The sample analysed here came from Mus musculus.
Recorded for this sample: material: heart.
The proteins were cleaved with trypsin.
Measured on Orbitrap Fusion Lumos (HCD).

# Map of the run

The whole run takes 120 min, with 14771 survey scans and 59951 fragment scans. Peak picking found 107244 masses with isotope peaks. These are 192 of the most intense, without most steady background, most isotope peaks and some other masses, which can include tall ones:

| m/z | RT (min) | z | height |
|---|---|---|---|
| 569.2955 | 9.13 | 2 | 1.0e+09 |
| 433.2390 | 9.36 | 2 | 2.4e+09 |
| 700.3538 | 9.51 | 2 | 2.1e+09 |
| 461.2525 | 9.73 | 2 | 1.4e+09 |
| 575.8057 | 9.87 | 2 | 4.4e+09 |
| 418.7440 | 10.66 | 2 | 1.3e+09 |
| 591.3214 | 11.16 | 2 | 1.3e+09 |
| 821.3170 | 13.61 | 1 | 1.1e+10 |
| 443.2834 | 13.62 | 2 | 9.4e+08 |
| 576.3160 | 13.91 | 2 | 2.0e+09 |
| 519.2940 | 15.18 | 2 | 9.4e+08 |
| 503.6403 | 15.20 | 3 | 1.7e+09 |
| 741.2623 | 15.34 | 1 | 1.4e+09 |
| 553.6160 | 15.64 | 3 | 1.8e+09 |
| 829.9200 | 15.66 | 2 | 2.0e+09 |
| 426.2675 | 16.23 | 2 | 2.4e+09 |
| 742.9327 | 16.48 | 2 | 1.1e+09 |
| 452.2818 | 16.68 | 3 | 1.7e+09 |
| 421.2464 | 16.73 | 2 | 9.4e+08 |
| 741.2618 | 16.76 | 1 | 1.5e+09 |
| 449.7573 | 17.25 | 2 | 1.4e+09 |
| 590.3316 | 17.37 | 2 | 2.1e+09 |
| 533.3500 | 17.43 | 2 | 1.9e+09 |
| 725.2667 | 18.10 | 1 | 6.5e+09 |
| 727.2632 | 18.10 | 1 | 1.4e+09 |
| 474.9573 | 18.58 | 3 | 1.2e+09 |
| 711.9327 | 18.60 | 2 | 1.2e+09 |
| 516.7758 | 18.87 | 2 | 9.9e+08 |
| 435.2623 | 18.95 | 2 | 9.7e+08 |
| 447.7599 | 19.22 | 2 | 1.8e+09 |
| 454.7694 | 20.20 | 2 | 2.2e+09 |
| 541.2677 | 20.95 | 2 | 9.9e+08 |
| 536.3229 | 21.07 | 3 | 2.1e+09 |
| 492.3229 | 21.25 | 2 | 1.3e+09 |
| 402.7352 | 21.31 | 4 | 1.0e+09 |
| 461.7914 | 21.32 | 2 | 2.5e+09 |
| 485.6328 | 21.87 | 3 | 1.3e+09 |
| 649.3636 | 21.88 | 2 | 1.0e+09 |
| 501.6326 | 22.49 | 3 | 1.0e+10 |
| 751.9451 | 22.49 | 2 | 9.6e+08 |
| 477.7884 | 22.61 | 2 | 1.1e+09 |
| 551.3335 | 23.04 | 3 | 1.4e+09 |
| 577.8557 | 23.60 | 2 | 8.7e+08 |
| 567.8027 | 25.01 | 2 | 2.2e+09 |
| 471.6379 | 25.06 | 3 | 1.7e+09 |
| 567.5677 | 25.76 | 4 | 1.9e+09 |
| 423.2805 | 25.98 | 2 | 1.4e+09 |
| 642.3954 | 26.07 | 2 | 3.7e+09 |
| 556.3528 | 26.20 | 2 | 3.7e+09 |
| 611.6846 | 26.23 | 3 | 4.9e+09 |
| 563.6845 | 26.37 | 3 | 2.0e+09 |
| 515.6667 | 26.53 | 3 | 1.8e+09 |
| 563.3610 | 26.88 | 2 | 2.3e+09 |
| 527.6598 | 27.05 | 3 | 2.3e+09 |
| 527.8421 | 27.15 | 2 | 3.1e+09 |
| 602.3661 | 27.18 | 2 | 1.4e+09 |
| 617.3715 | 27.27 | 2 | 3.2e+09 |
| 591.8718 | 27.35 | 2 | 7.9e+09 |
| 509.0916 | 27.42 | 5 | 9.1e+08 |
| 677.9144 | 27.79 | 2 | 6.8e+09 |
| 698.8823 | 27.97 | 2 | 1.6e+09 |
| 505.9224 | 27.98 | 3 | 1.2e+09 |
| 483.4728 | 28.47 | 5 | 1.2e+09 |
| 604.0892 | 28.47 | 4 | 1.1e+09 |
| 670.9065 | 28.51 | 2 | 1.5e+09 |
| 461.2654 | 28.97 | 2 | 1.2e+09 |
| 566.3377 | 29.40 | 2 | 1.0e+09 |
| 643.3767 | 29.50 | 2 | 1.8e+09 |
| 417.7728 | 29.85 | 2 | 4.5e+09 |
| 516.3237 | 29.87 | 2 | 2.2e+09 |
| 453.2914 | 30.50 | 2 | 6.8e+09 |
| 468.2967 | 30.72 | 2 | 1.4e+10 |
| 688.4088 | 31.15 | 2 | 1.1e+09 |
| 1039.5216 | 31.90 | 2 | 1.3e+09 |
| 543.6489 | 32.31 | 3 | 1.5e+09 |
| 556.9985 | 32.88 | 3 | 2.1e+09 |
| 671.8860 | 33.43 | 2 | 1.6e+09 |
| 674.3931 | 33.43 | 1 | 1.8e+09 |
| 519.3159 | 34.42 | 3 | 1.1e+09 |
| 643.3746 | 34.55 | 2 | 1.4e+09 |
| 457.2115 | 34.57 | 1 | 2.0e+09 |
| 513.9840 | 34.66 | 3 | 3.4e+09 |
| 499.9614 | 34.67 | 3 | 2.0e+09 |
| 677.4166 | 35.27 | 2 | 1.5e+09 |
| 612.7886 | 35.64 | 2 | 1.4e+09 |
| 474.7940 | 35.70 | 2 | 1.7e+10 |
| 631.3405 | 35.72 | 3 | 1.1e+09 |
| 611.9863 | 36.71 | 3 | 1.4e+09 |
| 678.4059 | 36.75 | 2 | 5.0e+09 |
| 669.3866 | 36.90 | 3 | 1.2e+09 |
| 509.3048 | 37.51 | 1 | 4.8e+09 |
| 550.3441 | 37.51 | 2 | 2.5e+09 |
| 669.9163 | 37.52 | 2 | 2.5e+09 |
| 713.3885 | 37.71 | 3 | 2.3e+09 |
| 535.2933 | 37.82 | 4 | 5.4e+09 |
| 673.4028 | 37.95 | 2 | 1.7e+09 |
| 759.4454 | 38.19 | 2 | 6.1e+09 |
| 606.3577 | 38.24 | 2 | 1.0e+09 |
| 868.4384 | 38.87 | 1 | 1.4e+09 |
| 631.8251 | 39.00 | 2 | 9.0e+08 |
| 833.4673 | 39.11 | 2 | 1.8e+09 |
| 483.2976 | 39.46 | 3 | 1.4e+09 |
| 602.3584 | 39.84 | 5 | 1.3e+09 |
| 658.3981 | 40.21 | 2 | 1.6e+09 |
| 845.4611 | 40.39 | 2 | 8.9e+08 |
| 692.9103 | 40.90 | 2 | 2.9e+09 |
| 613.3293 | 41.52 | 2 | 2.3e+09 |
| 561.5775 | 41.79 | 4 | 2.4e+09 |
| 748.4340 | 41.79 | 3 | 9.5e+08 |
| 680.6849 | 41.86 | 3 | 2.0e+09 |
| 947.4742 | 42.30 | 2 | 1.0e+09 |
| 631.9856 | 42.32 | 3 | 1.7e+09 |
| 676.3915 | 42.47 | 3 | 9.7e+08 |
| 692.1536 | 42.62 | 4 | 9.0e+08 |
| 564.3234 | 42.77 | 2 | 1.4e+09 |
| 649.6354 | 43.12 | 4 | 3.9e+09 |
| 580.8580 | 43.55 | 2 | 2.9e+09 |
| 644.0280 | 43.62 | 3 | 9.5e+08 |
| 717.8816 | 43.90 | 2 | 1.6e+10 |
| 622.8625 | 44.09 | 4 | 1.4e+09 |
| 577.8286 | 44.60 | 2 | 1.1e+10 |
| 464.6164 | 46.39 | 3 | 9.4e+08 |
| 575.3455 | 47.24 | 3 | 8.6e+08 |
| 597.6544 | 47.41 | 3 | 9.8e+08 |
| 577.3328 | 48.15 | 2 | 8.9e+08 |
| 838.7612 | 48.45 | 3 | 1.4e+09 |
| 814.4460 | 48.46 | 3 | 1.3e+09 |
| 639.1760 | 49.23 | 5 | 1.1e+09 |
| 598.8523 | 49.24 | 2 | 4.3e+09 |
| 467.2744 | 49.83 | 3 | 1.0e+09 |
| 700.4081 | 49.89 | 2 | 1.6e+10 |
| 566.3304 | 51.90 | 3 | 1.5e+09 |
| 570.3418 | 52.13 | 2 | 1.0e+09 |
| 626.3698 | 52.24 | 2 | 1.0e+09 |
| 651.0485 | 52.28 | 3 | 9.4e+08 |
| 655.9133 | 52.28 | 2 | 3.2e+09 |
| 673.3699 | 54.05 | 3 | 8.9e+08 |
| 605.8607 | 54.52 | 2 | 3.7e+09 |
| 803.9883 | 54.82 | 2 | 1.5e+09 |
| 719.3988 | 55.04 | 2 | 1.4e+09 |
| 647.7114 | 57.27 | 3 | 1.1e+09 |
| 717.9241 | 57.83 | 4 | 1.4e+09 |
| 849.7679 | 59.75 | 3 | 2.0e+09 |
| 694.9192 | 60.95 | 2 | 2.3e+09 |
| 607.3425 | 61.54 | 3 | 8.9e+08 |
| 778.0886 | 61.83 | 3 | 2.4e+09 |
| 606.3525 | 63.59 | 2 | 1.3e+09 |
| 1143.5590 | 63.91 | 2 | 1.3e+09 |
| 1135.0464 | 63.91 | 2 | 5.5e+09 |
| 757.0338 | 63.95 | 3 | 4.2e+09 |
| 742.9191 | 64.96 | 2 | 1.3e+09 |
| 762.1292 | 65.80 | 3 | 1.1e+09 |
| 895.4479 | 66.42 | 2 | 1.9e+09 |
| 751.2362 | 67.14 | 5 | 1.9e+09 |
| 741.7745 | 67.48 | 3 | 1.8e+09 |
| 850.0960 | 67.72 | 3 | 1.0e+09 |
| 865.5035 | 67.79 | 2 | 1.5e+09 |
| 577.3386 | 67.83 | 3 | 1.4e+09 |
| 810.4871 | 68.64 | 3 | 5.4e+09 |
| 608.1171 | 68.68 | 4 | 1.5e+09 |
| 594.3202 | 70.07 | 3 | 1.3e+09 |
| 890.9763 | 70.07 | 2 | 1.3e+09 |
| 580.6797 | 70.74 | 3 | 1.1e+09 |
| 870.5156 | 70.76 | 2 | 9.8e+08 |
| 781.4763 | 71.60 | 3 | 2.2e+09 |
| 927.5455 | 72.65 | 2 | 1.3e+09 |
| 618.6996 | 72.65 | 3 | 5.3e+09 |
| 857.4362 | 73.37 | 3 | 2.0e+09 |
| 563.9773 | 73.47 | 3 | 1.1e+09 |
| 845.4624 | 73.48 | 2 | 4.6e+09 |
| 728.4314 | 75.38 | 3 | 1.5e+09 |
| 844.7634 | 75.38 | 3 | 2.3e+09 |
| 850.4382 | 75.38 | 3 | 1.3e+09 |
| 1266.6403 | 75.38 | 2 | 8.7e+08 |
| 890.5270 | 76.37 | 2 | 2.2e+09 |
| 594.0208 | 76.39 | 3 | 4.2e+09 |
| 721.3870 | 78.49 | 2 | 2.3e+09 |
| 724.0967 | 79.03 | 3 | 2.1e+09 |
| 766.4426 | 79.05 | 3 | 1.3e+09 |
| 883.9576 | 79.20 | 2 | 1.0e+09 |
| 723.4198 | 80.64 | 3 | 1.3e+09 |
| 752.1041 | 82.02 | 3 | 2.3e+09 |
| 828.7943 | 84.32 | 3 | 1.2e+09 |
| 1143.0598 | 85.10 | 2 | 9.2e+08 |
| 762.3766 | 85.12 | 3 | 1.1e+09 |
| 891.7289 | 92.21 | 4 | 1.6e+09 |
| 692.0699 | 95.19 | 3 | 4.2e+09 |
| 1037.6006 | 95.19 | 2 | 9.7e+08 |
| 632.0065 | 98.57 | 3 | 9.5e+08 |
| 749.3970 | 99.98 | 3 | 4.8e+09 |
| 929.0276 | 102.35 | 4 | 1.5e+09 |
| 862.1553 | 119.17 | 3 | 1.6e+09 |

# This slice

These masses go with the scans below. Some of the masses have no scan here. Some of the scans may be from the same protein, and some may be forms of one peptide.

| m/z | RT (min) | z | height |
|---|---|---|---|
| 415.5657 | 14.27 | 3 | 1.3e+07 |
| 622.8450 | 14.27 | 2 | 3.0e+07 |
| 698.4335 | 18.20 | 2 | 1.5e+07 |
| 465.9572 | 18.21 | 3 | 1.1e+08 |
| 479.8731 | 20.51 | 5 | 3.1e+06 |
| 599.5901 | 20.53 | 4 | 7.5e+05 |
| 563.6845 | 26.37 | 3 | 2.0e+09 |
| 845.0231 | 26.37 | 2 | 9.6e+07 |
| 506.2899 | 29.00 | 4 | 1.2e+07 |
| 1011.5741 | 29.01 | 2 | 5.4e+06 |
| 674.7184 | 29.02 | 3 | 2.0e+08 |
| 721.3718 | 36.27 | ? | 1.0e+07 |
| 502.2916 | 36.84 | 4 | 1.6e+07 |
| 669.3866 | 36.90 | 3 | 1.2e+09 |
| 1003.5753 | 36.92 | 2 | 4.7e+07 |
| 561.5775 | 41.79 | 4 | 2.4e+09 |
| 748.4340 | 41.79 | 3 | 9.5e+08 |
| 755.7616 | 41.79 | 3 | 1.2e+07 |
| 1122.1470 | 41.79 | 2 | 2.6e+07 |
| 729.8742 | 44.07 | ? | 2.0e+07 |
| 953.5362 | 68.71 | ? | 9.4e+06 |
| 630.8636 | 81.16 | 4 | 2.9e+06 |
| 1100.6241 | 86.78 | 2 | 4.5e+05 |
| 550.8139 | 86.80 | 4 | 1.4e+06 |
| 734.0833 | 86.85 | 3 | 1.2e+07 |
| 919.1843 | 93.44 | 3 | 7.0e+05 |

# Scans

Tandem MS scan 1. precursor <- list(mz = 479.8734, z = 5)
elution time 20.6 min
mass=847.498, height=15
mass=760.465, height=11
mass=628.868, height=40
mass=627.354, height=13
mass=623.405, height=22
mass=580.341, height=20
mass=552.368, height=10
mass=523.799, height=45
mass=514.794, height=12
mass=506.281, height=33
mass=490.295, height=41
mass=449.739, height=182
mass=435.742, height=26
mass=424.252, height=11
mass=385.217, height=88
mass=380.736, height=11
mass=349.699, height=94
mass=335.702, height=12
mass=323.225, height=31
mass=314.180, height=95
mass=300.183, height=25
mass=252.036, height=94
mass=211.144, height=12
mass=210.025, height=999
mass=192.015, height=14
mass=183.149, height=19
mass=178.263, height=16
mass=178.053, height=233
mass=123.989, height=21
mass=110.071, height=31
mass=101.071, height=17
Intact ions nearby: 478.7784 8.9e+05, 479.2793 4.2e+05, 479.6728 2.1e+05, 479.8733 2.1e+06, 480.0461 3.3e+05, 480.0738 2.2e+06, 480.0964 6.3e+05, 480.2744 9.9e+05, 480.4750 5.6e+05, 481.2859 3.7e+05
Possible identities: {"[TMTpro]-GQHAAEIQPLAQSHATK[TMTpro]": 0.99}
Peaks accounted for:
101.071 imm Q
110.071 imm H
314.180 b3²⁺
349.699 b4²⁺
380.736 y4²⁺
385.217 b5²⁺
424.252 y5²⁺
449.739 b6²⁺
490.295 b2
506.281 b7²⁺
514.794 y7-H2O²⁺
523.799 y7²⁺
552.368 y2
580.341 y8²⁺
623.405 y3
627.354 b3
628.868 y9²⁺
760.465 y4
847.498 y5

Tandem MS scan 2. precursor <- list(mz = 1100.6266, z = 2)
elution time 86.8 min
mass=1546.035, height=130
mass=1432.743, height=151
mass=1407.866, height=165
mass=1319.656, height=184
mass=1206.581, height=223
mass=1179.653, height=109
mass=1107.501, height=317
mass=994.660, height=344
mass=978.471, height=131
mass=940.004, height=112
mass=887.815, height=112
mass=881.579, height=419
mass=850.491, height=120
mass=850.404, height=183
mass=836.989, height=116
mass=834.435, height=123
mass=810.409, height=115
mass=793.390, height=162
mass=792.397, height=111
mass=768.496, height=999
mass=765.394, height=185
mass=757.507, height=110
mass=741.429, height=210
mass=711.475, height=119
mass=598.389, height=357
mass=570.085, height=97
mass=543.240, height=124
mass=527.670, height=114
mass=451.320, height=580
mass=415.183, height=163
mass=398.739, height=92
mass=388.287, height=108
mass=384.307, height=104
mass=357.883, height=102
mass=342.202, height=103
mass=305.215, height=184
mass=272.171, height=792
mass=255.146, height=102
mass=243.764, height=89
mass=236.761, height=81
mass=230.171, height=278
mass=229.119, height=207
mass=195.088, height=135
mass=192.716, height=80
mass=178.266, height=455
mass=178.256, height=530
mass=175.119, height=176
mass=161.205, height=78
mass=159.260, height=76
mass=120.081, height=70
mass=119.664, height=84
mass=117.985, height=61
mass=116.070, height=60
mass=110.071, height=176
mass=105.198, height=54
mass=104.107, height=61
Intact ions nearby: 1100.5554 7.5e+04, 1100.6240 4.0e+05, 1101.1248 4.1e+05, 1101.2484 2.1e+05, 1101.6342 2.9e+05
Possible identities: {"VEADLAGHGQEVLIGLFK[TMTpro]": 0.90}
Peaks accounted for:
110.071 imm H
120.081 imm F
195.088 int GH
229.119 b2
305.215 whole tag
342.202 int EVL
415.183 b4
451.320 y1
598.389 y2
711.475 y3
765.394 a8
768.496 y4
793.390 b8
836.989 y13²⁺
850.404 b9
881.579 y5
978.471 b10
994.660 y6
1107.501 b11
1206.581 b12
1319.656 b13
1407.866 y10
1432.743 b14

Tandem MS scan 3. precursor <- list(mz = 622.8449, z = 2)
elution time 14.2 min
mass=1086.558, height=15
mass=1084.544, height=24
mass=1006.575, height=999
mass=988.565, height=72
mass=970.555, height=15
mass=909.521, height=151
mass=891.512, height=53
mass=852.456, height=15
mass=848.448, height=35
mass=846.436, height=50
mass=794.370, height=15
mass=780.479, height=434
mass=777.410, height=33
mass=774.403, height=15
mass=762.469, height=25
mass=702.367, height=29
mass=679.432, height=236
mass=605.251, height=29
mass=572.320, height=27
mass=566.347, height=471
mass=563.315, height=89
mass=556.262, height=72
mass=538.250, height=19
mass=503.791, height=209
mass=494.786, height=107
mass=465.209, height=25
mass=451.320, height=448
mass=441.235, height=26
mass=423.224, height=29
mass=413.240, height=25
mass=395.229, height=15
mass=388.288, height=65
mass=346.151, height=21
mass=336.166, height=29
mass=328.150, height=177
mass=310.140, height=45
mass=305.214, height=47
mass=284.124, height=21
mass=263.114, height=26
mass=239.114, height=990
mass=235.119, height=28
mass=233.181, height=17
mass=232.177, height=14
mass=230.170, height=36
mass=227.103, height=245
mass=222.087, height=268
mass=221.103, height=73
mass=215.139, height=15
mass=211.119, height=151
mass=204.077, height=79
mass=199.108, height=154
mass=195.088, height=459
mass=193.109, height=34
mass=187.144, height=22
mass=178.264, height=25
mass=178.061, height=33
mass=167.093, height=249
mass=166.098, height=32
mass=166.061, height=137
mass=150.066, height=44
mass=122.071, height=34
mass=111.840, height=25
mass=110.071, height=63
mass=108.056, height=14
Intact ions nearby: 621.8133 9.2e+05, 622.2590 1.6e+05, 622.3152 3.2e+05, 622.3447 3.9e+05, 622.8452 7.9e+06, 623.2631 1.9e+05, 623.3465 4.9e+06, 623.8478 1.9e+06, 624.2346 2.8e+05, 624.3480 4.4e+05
Possible identities: {"THPETLDK[TMTpro]": 0.99}
Peaks accounted for:
110.071 imm H
187.144 int TL-CO
199.108 int PE-CO
211.119 a2
215.139 int TL
221.103 b2-H2O
227.103 int PE
235.119 int HP
239.114 b2
305.214 whole tag
310.140 int PET-H2O
328.150 int PET
336.166 b3
441.235 int PETL
451.320 y1
465.209 b4
494.786 y6-H2O²⁺
503.791 y6²⁺
556.262 int PETLD
563.315 y7-H2O²⁺
566.347 y2
572.320 y7²⁺
679.432 y3
762.469 y4-H2O
780.479 y4
794.370 b7
891.512 y5-H2O
909.521 y5
988.565 y6-H2O
1006.575 y6

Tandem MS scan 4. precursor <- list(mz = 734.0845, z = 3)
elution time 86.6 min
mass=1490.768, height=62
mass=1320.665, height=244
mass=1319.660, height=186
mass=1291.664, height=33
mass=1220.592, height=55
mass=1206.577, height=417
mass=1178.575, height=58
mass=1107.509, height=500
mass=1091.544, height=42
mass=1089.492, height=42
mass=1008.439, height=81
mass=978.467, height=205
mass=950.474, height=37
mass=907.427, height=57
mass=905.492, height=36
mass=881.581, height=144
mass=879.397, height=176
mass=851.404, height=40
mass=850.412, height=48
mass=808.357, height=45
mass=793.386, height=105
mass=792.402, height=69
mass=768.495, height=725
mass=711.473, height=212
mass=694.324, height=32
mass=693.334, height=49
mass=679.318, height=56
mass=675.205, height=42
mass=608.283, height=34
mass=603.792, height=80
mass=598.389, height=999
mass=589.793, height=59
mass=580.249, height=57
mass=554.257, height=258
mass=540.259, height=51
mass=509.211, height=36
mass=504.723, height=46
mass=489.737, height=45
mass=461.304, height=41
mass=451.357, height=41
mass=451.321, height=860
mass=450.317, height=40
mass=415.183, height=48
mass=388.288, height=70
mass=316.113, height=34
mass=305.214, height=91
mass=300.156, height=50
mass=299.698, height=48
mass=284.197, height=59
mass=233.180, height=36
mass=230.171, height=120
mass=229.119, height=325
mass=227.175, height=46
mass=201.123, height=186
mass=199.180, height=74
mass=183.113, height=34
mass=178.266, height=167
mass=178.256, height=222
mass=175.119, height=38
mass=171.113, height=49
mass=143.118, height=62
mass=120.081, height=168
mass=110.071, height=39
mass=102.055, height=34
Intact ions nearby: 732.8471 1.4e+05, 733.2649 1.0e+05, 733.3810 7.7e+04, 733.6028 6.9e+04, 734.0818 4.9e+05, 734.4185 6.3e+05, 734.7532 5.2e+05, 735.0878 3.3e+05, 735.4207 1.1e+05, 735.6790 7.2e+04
The same neutral mass as scan 2, in a different charge state and at about the same time. The peaks in common include scan 2's b11, b12, b13, y1, y2, y3, y4 and y5.
Possible identities: {"VEADLAGHGQEVLIGLFK[TMTpro]": 0.99}
Peaks accounted for:
102.055 imm E
110.071 imm H
120.081 imm F
143.118 int IG-CO
171.113 int IG
199.180 int LI-CO
201.123 a2
227.175 int LI
229.119 b2
284.197 int LIG
299.698 y2²⁺
300.156 b3
305.214 whole tag
316.113 int EAD
415.183 b4
451.321 y1
489.737 b10²⁺
554.257 b11²⁺
598.389 y2
603.792 b12²⁺
711.473 y3
768.495 y4
793.386 b8
850.412 b9
881.581 y5
950.474 a10
978.467 b10
1089.492 b11-H2O
1107.509 b11
1178.575 a12
1206.577 b12
1291.664 a13
1319.660 b13
1320.665 b13 13C

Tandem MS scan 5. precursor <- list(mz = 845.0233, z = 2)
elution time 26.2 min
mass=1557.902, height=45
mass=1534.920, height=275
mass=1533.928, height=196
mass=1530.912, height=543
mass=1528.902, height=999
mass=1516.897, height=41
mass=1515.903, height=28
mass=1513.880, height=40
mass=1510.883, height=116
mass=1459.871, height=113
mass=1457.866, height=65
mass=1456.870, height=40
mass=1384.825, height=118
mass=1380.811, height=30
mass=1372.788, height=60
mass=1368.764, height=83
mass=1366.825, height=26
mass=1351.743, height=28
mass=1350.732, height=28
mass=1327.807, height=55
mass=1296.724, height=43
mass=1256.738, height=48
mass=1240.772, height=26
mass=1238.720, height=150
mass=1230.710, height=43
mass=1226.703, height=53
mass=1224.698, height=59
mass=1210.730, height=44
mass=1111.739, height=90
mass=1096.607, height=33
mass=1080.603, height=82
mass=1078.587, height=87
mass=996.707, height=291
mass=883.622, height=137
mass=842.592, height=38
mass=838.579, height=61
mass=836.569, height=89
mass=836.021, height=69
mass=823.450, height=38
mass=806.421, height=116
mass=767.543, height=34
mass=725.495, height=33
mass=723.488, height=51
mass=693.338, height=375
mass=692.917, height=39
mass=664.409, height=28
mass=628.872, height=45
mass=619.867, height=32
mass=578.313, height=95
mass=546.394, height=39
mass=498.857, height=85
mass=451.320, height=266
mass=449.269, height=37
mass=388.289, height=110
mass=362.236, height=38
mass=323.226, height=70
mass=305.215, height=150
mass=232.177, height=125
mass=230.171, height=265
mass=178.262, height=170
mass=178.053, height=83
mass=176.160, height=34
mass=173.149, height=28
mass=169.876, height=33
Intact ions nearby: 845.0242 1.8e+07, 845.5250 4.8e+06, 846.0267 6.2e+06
Possible identities: {"[TMTpro]-GSEDLK[TMTpro]K[TMTpro]": 0.99}
Peaks accounted for:
305.215 whole tag
362.236 b1
449.269 b2
451.320 y1
578.313 b3
619.867 b6²⁺
664.409 y6²⁺
693.338 b4
806.421 b5
836.021 p-H2O²⁺
883.622 y2
996.707 y3
1111.739 y4
1210.730 a6
1238.720 b6
1240.772 y5
1327.807 y6

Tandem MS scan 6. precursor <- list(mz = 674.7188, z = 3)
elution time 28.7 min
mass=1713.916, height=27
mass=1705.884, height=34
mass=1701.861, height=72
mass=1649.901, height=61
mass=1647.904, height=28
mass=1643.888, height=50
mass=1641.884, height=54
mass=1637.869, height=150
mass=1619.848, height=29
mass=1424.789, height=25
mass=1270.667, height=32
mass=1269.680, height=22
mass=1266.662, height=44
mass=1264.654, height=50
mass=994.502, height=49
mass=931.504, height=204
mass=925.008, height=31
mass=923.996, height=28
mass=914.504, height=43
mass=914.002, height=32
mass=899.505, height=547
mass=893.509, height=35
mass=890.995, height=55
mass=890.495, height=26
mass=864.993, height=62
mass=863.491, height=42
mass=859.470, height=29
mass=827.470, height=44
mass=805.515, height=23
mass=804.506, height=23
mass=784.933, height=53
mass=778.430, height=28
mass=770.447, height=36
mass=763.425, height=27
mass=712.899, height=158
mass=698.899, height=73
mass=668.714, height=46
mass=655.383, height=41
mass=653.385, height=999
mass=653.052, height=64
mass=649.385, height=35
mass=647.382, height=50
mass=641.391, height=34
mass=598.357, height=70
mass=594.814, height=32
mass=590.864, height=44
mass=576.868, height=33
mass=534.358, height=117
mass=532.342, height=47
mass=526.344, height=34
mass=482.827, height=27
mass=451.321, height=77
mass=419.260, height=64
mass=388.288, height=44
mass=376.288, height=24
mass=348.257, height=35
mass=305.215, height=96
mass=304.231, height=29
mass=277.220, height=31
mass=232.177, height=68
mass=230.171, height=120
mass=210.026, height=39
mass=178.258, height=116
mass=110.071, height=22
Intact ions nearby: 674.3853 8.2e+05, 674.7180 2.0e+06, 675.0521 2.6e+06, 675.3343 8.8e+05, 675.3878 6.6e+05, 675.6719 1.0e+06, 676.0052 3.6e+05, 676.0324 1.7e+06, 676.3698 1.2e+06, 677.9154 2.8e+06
Possible identities: {"[TMTpro]-NLK[TMTpro]SEEDM[Oxidation]K[TMTpro]": 0.90}
Peaks accounted for:
305.215 whole tag
419.260 b1
451.321 y1
482.827 b3²⁺
526.344 b4²⁺
532.342 b2
534.358 y2-CH4SO
590.864 b5²⁺
598.357 y2
649.385 y3-CH4SO
653.385 p-CH4SO³⁺
655.383 b6²⁺
668.714 p-H2O³⁺
712.899 b7²⁺
778.430 y4-CH4SO
994.502 y6-CH4SO
1424.789 b7

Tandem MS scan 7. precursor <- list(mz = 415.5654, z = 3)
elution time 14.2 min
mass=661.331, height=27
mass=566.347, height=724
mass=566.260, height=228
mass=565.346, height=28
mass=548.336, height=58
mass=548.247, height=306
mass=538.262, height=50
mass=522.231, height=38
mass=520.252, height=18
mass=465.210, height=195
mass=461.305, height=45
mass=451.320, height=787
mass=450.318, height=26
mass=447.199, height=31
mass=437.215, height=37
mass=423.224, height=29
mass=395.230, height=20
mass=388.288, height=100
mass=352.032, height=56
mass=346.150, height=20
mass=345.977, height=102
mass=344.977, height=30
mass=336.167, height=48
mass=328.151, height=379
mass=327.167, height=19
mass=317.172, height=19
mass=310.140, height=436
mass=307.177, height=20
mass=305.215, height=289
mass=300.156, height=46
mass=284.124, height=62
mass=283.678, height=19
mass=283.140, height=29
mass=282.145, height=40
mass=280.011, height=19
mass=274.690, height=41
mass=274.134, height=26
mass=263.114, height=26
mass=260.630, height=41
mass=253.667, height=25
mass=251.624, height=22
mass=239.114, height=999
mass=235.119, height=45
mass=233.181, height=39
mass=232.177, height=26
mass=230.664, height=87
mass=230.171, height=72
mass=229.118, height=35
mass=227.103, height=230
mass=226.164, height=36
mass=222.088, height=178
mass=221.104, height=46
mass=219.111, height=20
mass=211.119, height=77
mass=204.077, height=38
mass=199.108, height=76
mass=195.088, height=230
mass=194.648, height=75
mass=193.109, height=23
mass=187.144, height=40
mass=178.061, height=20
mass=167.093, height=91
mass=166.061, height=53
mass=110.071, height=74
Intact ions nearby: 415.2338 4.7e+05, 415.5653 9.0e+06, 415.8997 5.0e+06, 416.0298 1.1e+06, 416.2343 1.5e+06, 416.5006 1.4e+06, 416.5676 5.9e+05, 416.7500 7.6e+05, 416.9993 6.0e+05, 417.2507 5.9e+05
The same neutral mass as scan 3, in a different charge state and at about the same time. Shared peaks include scan 3's b2, b3, b4, y1 and y2.
Possible identities: {"THPETLDK[TMTpro]": 0.99}
Peaks accounted for:
110.071 imm H
199.108 int PE-CO
211.119 a2
221.104 b2-H2O
226.164 y1²⁺
227.103 int PE
229.118 int LD
235.119 int HP
239.114 b2
283.678 y2²⁺
305.215 whole tag
310.140 int PET-H2O
328.151 int PET
336.167 b3
437.215 a4
447.199 b4-H2O
451.320 y1
465.210 b4
538.262 a5
548.247 b5-H2O
548.336 y2-H2O
566.260 b5
566.347 y2
661.331 b6-H2O

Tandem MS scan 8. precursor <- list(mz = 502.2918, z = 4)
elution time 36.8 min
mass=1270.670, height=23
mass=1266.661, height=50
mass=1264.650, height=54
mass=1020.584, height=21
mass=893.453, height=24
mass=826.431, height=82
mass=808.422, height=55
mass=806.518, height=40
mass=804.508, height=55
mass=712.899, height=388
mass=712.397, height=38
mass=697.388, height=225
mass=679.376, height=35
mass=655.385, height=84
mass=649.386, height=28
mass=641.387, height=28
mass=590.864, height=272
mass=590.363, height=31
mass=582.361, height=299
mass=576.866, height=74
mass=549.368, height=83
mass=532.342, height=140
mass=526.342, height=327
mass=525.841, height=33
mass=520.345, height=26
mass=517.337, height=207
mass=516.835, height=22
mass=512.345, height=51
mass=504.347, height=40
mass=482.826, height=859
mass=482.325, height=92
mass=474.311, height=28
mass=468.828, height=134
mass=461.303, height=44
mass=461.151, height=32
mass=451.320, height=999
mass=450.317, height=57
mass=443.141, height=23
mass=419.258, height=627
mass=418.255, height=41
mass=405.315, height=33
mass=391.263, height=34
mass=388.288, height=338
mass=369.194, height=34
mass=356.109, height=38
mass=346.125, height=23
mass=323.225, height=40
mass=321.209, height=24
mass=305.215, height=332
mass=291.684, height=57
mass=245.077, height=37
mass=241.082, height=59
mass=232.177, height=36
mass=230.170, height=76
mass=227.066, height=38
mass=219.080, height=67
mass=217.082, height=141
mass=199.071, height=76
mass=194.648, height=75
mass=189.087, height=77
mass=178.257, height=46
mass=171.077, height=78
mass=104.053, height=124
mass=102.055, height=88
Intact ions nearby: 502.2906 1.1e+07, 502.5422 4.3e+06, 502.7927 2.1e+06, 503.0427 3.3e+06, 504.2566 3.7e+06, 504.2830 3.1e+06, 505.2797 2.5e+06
Against scan 6, this peptide measures about 16.00 Da lighter. Shared peaks include that scan's b1, b2, b3²⁺, b4²⁺, b5²⁺, b6²⁺, b7²⁺ and y1. Moved by the same mass: that scan's y2 to 582.361.
Possible identities: {"[TMTpro]-NLK[TMTpro]SEEDMK[TMTpro]": 0.99}
Peaks accounted for:
102.055 imm E
104.053 imm M
189.087 int SE-CO
199.071 int SE-H2O
217.082 int SE
227.066 int ED-H2O
245.077 int ED
291.684 y2²⁺
305.215 whole tag
346.125 int SEE
391.263 a1
419.258 b1
451.320 y1
461.151 int SEED
474.311 b3-NH3²⁺
482.826 b3²⁺
504.347 a2
517.337 b4-H2O²⁺
520.345 int K[TMTpro]S
526.342 b4²⁺
532.342 b2
582.361 y2
590.864 b5²⁺
649.386 int K[TMTpro]SE
655.385 b6²⁺
679.376 y3-H2O
697.388 y3
712.899 b7²⁺
808.422 y4-H2O
826.431 y4

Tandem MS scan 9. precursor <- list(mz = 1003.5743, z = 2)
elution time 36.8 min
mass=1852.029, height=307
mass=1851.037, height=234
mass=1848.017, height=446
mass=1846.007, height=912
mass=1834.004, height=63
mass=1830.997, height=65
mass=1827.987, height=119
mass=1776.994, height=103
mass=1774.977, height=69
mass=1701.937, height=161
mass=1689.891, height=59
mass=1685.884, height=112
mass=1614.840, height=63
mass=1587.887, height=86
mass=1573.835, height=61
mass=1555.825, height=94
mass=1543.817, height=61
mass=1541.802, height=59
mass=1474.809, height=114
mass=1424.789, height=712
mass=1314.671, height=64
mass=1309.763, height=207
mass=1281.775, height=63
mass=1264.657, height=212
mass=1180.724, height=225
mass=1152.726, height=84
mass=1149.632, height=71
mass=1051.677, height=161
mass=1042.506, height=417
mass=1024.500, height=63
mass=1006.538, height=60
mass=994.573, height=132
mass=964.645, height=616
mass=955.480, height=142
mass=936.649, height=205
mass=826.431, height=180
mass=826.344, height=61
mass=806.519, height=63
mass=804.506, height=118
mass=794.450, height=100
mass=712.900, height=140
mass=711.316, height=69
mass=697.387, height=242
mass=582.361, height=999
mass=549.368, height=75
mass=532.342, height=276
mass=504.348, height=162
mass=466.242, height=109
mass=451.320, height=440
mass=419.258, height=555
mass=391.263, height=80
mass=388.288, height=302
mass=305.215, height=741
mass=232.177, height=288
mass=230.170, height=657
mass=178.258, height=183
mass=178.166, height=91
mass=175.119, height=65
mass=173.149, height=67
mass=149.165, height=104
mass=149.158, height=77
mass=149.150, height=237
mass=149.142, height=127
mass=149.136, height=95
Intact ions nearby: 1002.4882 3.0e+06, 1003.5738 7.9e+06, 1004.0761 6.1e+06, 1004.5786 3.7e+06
Same neutral mass as scan 8, in a different charge state and at about the same time. Recurring here: that scan's b1, b2, b7²⁺, y1, y2, y3 and y4.
Possible identities: {"[TMTpro]-NLK[TMTpro]SEEDMK[TMTpro]": 0.99}
Peaks accounted for:
305.215 whole tag
391.263 a1
419.258 b1
451.320 y1
504.348 a2
532.342 b2
582.361 y2
697.387 y3
712.900 b7²⁺
794.450 y8²⁺
826.431 y4
936.649 a3
955.480 y5
964.645 b3
994.573 p-H2O²⁺
1024.500 y6-H2O
1042.506 y6
1051.677 b4
1152.726 a5
1180.724 b5
1281.775 a6
1309.763 b6
1424.789 b7
1474.809 y7
1555.825 b8
1587.887 y8

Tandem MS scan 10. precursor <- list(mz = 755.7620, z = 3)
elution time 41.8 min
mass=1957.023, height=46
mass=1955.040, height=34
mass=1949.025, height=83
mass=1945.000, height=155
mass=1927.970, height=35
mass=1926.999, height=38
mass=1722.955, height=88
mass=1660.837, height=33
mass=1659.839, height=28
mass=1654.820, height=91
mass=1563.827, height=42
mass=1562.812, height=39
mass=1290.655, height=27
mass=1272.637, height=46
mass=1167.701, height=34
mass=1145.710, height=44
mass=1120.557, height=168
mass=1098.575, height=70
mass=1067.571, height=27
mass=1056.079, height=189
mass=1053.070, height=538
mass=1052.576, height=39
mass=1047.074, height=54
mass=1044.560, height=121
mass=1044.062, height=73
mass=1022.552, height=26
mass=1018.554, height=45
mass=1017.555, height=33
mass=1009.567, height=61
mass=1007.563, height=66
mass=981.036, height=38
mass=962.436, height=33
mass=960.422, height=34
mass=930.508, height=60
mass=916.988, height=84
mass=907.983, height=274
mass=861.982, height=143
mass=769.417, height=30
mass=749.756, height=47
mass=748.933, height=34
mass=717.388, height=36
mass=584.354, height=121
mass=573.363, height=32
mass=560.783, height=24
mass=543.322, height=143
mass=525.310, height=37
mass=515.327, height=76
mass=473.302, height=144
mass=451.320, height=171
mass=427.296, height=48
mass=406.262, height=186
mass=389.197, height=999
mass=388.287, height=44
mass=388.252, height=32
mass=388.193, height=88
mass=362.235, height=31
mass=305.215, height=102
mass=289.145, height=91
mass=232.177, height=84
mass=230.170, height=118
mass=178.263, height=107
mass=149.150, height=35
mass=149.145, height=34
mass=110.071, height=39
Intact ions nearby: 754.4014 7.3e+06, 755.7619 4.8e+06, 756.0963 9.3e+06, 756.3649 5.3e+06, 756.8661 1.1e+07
Possible identities: {"[TMTpro]-THPETLDK[TMTpro]FDK[TMTpro] with a sodium ion in place of a proton (+21.982 Da); the site is not settled": 0.90}
Peaks accounted for:
110.071 imm H
305.215 whole tag
406.262 b1
451.320 y1
515.327 a2
525.310 b2-H2O
543.322 b2
560.783 b7²⁺
573.363 y4²⁺
717.388 int D[Cation:Na]K[TMTpro]F
748.933 y7²⁺
749.756 p-H2O³⁺
769.417 b4
861.982 y9²⁺
907.983 b10²⁺
930.508 y10²⁺
1120.557 b7
1145.710 y4
1722.955 y9

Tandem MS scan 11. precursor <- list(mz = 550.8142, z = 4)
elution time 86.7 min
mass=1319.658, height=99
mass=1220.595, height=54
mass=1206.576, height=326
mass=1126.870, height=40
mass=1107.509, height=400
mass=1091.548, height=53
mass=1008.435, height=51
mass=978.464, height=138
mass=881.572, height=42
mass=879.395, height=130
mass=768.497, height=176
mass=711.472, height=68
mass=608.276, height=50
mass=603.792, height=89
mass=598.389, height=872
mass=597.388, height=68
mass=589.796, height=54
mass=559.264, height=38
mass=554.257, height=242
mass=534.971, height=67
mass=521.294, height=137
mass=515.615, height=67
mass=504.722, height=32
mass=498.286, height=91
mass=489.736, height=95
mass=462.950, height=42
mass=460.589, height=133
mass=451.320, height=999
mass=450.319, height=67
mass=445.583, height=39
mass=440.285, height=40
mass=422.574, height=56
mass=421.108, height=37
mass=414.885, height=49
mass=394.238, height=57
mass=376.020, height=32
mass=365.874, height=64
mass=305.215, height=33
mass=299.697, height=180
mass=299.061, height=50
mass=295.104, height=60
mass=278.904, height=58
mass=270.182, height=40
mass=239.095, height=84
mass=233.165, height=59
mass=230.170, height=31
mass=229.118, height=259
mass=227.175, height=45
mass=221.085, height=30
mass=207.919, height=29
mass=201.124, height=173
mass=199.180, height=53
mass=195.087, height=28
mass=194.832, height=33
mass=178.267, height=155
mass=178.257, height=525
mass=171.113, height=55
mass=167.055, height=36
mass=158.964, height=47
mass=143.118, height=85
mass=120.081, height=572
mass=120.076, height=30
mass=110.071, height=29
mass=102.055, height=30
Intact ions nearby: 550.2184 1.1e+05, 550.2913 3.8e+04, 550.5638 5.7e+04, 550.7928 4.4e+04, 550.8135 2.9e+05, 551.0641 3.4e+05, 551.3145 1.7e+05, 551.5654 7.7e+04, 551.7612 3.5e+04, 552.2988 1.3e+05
The same neutral mass as scan 4, at another charge and at about the same time. Recurring here: scan 4's b12²⁺, b13, y1, y2, y2²⁺, y3, y4 and y5.
Possible identities: {"VEADLAGHGQEVLIGLFK[TMTpro]": 0.99}
Peaks accounted for:
102.055 imm E
110.071 imm H
120.081 imm F
143.118 int IG-CO
171.113 int IG
195.087 int GH
199.180 int LI-CO
201.124 a2
227.175 int LI
229.118 b2
299.697 y2²⁺
305.215 whole tag
451.320 y1
489.736 b10²⁺
554.257 b11²⁺
598.389 y2
603.792 b12²⁺
711.472 y3
768.497 y4
881.572 y5
978.464 b10
1107.509 b11
1206.576 b12
1319.658 b13

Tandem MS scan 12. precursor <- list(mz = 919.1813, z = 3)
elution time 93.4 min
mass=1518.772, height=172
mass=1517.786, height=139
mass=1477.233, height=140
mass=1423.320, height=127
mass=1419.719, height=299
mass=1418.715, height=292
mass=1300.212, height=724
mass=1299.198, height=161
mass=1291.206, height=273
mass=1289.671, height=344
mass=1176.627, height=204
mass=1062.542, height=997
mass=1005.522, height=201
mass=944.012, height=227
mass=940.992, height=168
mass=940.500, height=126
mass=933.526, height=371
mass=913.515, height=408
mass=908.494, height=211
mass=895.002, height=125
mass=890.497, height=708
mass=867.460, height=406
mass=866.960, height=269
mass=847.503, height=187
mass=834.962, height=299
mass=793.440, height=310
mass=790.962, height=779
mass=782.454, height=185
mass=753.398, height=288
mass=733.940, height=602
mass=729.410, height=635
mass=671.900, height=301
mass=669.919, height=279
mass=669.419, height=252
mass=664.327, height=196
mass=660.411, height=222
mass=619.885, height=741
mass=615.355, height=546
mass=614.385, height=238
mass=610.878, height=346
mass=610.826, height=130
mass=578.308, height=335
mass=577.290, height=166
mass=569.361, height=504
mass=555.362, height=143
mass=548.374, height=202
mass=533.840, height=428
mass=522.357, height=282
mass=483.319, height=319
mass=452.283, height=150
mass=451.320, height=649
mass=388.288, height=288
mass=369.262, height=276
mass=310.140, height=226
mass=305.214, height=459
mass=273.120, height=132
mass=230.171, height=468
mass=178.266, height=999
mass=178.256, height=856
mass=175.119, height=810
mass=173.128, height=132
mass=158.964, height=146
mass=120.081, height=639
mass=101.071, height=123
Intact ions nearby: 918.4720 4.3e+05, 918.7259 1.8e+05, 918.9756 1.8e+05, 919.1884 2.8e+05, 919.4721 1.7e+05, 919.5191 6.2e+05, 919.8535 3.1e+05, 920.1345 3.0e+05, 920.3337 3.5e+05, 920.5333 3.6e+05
Possible identities: {"[TMTpro]-K[TMTpro]VETATVENIGDLLSSSIDR": 0.99}
Peaks accounted for:
175.119 y1
273.120 y2-NH3
305.214 whole tag
369.262 b1²⁺
483.319 b3²⁺
533.840 b4²⁺
569.361 b5²⁺
577.290 y5
610.878 b6-H2O²⁺
619.885 b6²⁺
660.411 b7-H2O²⁺
664.327 y6
669.419 b7²⁺
669.919 b7²⁺ 13C
733.940 b8²⁺
782.454 b9-NH3²⁺
790.962 b9²⁺
847.503 b10²⁺
890.497 y8
913.515 p-NH3³⁺
933.526 b12²⁺
1005.522 y9
1062.542 y10
1289.671 y12
1291.206 b19²⁺
1418.715 y13
1419.719 y13 13C
1517.786 y14

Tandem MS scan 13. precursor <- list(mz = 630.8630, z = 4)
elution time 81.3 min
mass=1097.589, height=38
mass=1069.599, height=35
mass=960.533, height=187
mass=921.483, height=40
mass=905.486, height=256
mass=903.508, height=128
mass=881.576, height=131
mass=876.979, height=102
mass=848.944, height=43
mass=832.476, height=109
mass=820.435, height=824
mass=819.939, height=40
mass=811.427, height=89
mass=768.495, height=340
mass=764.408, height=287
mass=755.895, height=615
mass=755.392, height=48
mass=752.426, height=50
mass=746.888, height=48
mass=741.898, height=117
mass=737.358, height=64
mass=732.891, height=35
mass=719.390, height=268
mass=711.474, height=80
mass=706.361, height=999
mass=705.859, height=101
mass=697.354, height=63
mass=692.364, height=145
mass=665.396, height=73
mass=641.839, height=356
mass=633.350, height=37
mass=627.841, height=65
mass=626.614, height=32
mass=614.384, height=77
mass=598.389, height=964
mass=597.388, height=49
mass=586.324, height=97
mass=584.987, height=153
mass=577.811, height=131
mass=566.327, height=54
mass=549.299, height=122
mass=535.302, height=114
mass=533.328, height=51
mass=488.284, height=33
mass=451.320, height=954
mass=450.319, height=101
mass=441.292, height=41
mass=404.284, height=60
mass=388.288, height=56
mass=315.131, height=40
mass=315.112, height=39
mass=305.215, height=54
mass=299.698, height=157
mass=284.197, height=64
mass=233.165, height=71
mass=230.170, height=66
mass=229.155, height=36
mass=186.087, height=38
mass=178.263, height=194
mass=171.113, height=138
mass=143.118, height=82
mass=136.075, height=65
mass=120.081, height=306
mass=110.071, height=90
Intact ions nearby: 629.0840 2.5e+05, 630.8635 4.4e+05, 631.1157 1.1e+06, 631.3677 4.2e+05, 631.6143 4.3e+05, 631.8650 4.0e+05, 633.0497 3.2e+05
Possible identities: no confident match

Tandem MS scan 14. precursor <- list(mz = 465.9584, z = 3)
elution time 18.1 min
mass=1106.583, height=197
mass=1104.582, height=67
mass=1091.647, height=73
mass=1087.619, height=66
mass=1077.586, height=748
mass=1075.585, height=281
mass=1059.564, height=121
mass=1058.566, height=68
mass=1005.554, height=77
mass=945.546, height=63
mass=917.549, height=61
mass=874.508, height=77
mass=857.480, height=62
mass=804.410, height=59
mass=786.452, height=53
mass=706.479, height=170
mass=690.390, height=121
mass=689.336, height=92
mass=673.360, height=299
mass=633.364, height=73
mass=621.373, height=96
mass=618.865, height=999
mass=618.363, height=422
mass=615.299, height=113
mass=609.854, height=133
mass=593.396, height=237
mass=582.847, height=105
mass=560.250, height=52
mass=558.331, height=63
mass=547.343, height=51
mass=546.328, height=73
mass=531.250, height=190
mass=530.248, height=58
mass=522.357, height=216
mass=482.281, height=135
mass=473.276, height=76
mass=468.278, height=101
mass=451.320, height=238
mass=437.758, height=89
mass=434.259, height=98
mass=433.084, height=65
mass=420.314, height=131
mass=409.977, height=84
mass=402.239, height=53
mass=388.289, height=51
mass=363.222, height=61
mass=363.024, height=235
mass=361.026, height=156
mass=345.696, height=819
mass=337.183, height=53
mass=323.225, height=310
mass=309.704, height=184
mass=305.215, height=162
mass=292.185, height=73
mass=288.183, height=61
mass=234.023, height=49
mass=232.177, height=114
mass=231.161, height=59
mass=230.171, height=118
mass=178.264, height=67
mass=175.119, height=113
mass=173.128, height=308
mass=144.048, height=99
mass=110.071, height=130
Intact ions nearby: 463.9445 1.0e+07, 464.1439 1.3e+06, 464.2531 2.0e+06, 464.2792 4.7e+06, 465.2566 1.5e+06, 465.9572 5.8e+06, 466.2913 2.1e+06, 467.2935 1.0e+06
Possible identities: {"[TMTpro]-RNDIAAK[TMTpro]": 0.99}
Peaks accounted for:
231.161 b1²⁺
288.183 b2²⁺
305.215 whole tag
337.183 b3-NH3²⁺
345.696 b3²⁺
402.239 b4²⁺
437.758 b5²⁺
451.320 y1
468.278 y6²⁺
473.276 b6²⁺
522.357 y2
558.331 b2-NH3
593.396 y3
673.360 b3-NH3
690.390 b3
706.479 y4
857.480 b5-NH3
874.508 b5
917.549 a6
945.546 b6

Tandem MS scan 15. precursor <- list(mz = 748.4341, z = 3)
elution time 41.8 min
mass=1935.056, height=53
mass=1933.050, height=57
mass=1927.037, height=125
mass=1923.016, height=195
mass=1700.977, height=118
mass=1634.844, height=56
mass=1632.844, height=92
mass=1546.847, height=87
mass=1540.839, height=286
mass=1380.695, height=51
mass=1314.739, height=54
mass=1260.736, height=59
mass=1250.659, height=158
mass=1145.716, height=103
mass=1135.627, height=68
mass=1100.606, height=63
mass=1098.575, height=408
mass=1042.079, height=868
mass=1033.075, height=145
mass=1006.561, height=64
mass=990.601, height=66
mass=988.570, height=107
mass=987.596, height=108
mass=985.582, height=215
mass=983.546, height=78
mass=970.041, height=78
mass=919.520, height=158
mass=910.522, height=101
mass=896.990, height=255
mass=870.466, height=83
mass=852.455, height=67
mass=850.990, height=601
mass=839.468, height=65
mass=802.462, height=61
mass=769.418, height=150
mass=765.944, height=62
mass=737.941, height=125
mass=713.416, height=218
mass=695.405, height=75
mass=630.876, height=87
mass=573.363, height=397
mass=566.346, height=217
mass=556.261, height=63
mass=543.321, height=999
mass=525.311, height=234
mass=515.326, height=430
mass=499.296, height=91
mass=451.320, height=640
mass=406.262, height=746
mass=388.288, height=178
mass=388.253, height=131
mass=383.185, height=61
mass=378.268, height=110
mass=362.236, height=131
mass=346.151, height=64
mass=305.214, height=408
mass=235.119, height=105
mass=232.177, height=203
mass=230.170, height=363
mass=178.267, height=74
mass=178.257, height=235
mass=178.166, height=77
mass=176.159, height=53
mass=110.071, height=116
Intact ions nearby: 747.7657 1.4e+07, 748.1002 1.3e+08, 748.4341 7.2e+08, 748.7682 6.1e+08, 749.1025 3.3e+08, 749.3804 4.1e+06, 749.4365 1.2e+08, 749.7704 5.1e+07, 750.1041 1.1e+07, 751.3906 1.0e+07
Compared with scan 10, this peptide measures about 21.98 Da lighter. Recurring here: that scan's b1, b2, b4, y1, y4 and y4²⁺. Shifted by that mass, divided by the ion's charge: scan 10's b7 to 1098.575, b10²⁺ to 896.990, y7²⁺ to 737.941, y9 to 1700.977, y9²⁺ to 850.990.
Possible identities: {"[TMTpro]-THPETLDK[TMTpro]FDK[TMTpro]": 0.99}
Peaks accounted for:
110.071 imm H
235.119 int HP
305.214 whole tag
378.268 a1
406.262 b1
451.320 y1
515.326 a2
525.311 b2-H2O
543.321 b2
556.261 int PETLD
566.346 y2
573.363 y4²⁺
630.876 y5²⁺
695.405 y3-H2O
713.416 y3
737.941 y7²⁺
765.944 b8²⁺
769.418 b4
802.462 y8²⁺
839.468 b9²⁺
850.990 y9²⁺
852.455 b5-H2O
870.466 b5
896.990 b10²⁺
910.522 y10-H2O²⁺
919.520 y10²⁺
983.546 b6
988.570 int PETLDK[TMTpro]
1098.575 b7
1145.716 y4
1260.736 y5
1700.977 y9

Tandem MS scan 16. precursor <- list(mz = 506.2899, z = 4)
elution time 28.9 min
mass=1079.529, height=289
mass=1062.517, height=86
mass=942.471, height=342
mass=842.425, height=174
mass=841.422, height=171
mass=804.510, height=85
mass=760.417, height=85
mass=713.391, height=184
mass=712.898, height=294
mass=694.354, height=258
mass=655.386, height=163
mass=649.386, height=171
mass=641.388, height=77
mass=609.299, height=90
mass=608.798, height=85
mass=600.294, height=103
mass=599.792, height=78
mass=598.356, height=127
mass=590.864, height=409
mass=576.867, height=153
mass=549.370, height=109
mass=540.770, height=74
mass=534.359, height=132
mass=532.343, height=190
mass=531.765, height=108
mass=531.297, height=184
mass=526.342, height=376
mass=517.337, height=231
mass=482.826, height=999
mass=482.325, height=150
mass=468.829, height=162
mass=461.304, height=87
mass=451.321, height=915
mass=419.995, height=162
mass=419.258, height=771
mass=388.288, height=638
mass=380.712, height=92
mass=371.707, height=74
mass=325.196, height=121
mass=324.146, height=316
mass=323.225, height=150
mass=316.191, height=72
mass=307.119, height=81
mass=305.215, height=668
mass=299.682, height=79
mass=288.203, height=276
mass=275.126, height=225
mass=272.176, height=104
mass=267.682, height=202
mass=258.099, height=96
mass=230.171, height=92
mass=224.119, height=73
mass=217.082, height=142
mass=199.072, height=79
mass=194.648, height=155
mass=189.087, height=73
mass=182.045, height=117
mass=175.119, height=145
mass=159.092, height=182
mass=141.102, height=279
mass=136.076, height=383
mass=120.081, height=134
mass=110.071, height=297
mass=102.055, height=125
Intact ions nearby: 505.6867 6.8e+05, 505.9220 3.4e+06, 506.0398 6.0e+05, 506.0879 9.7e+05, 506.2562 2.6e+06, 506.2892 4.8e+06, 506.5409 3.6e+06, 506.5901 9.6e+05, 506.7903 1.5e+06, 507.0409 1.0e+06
The same neutral mass as scan 6, in a different charge state and at about the same time. Recurring here: that scan's b2, b3²⁺, b4²⁺, b5²⁺, b6²⁺, b7²⁺, y1 and y2.
Possible identities: {"[TMTpro]-NLK[TMTpro]SEEDM[Oxidation]K[TMTpro]": 0.99}
Peaks accounted for:
102.055 imm E
267.682 y2-CH4SO²⁺
299.682 y2²⁺
305.215 whole tag
419.258 b1
451.321 y1
482.826 b3²⁺
517.337 b4-H2O²⁺
526.342 b4²⁺
532.343 b2
534.359 y2-CH4SO
590.864 b5²⁺
598.356 y2
649.386 y3-CH4SO
655.386 b6²⁺
712.898 b7²⁺
842.425 y4

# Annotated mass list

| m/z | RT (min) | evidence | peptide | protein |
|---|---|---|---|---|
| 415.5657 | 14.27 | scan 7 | THPETLDK[TMTpro] | Mb |
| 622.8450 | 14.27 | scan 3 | THPETLDK[TMTpro] | Mb |
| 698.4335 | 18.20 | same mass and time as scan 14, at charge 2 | [TMTpro]-RNDIAAK[TMTpro] | Mb |
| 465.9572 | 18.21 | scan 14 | [TMTpro]-RNDIAAK[TMTpro] | Mb |
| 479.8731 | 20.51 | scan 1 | [TMTpro]-GQHAAEIQPLAQSHATK[TMTpro] | Mb |
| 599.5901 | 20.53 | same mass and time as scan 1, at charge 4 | [TMTpro]-GQHAAEIQPLAQSHATK[TMTpro] | Mb |
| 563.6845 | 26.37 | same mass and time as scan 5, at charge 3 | [TMTpro]-GSEDLK[TMTpro]K[TMTpro] | Mb |
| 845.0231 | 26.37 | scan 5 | [TMTpro]-GSEDLK[TMTpro]K[TMTpro] | Mb |
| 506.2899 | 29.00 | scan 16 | [TMTpro]-NLK[TMTpro]SEEDM[Oxidation]K[TMTpro] | Mb |
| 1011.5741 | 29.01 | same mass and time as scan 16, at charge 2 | [TMTpro]-NLK[TMTpro]SEEDM[Oxidation]K[TMTpro] | Mb |
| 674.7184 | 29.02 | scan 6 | [TMTpro]-NLK[TMTpro]SEEDM[Oxidation]K[TMTpro] | Mb |
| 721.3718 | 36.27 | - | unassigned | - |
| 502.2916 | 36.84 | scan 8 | [TMTpro]-NLK[TMTpro]SEEDMK[TMTpro] | Mb |
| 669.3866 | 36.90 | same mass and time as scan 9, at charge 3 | [TMTpro]-NLK[TMTpro]SEEDMK[TMTpro] | Mb |
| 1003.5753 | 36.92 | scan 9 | [TMTpro]-NLK[TMTpro]SEEDMK[TMTpro] | Mb |
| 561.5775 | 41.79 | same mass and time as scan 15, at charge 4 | [TMTpro]-THPETLDK[TMTpro]FDK[TMTpro] | Mb |
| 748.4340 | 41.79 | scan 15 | [TMTpro]-THPETLDK[TMTpro]FDK[TMTpro] | Mb |
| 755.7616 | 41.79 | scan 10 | [TMTpro]-THPETLDK[TMTpro]FDK[TMTpro] with a sodium ion in place of a proton (+21.982 Da); the site is not settled | Mb |
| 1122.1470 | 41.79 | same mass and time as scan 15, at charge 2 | [TMTpro]-THPETLDK[TMTpro]FDK[TMTpro] | Mb |
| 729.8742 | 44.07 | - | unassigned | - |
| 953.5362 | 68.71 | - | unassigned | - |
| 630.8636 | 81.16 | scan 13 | unassigned | - |
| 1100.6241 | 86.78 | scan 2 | VEADLAGHGQEVLIGLFK[TMTpro] | Mb |
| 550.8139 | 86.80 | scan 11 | VEADLAGHGQEVLIGLFK[TMTpro] | Mb |
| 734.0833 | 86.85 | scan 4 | VEADLAGHGQEVLIGLFK[TMTpro] | Mb |
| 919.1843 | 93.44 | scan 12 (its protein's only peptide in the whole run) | [TMTpro]-K[TMTpro]VETATVENIGDLLSSSIDR | Ikbip (rests on one peptide) |

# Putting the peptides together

- Scans 1, 2, 3, 4, 5, 6, 7, 8, 9, 10, 11, 14, 15 and 16: 7 peptides of Myoglobin (Mb, P04247). These scans cover residues 18-46, 49-64, 81-97 and 140-146 of its 154 residues.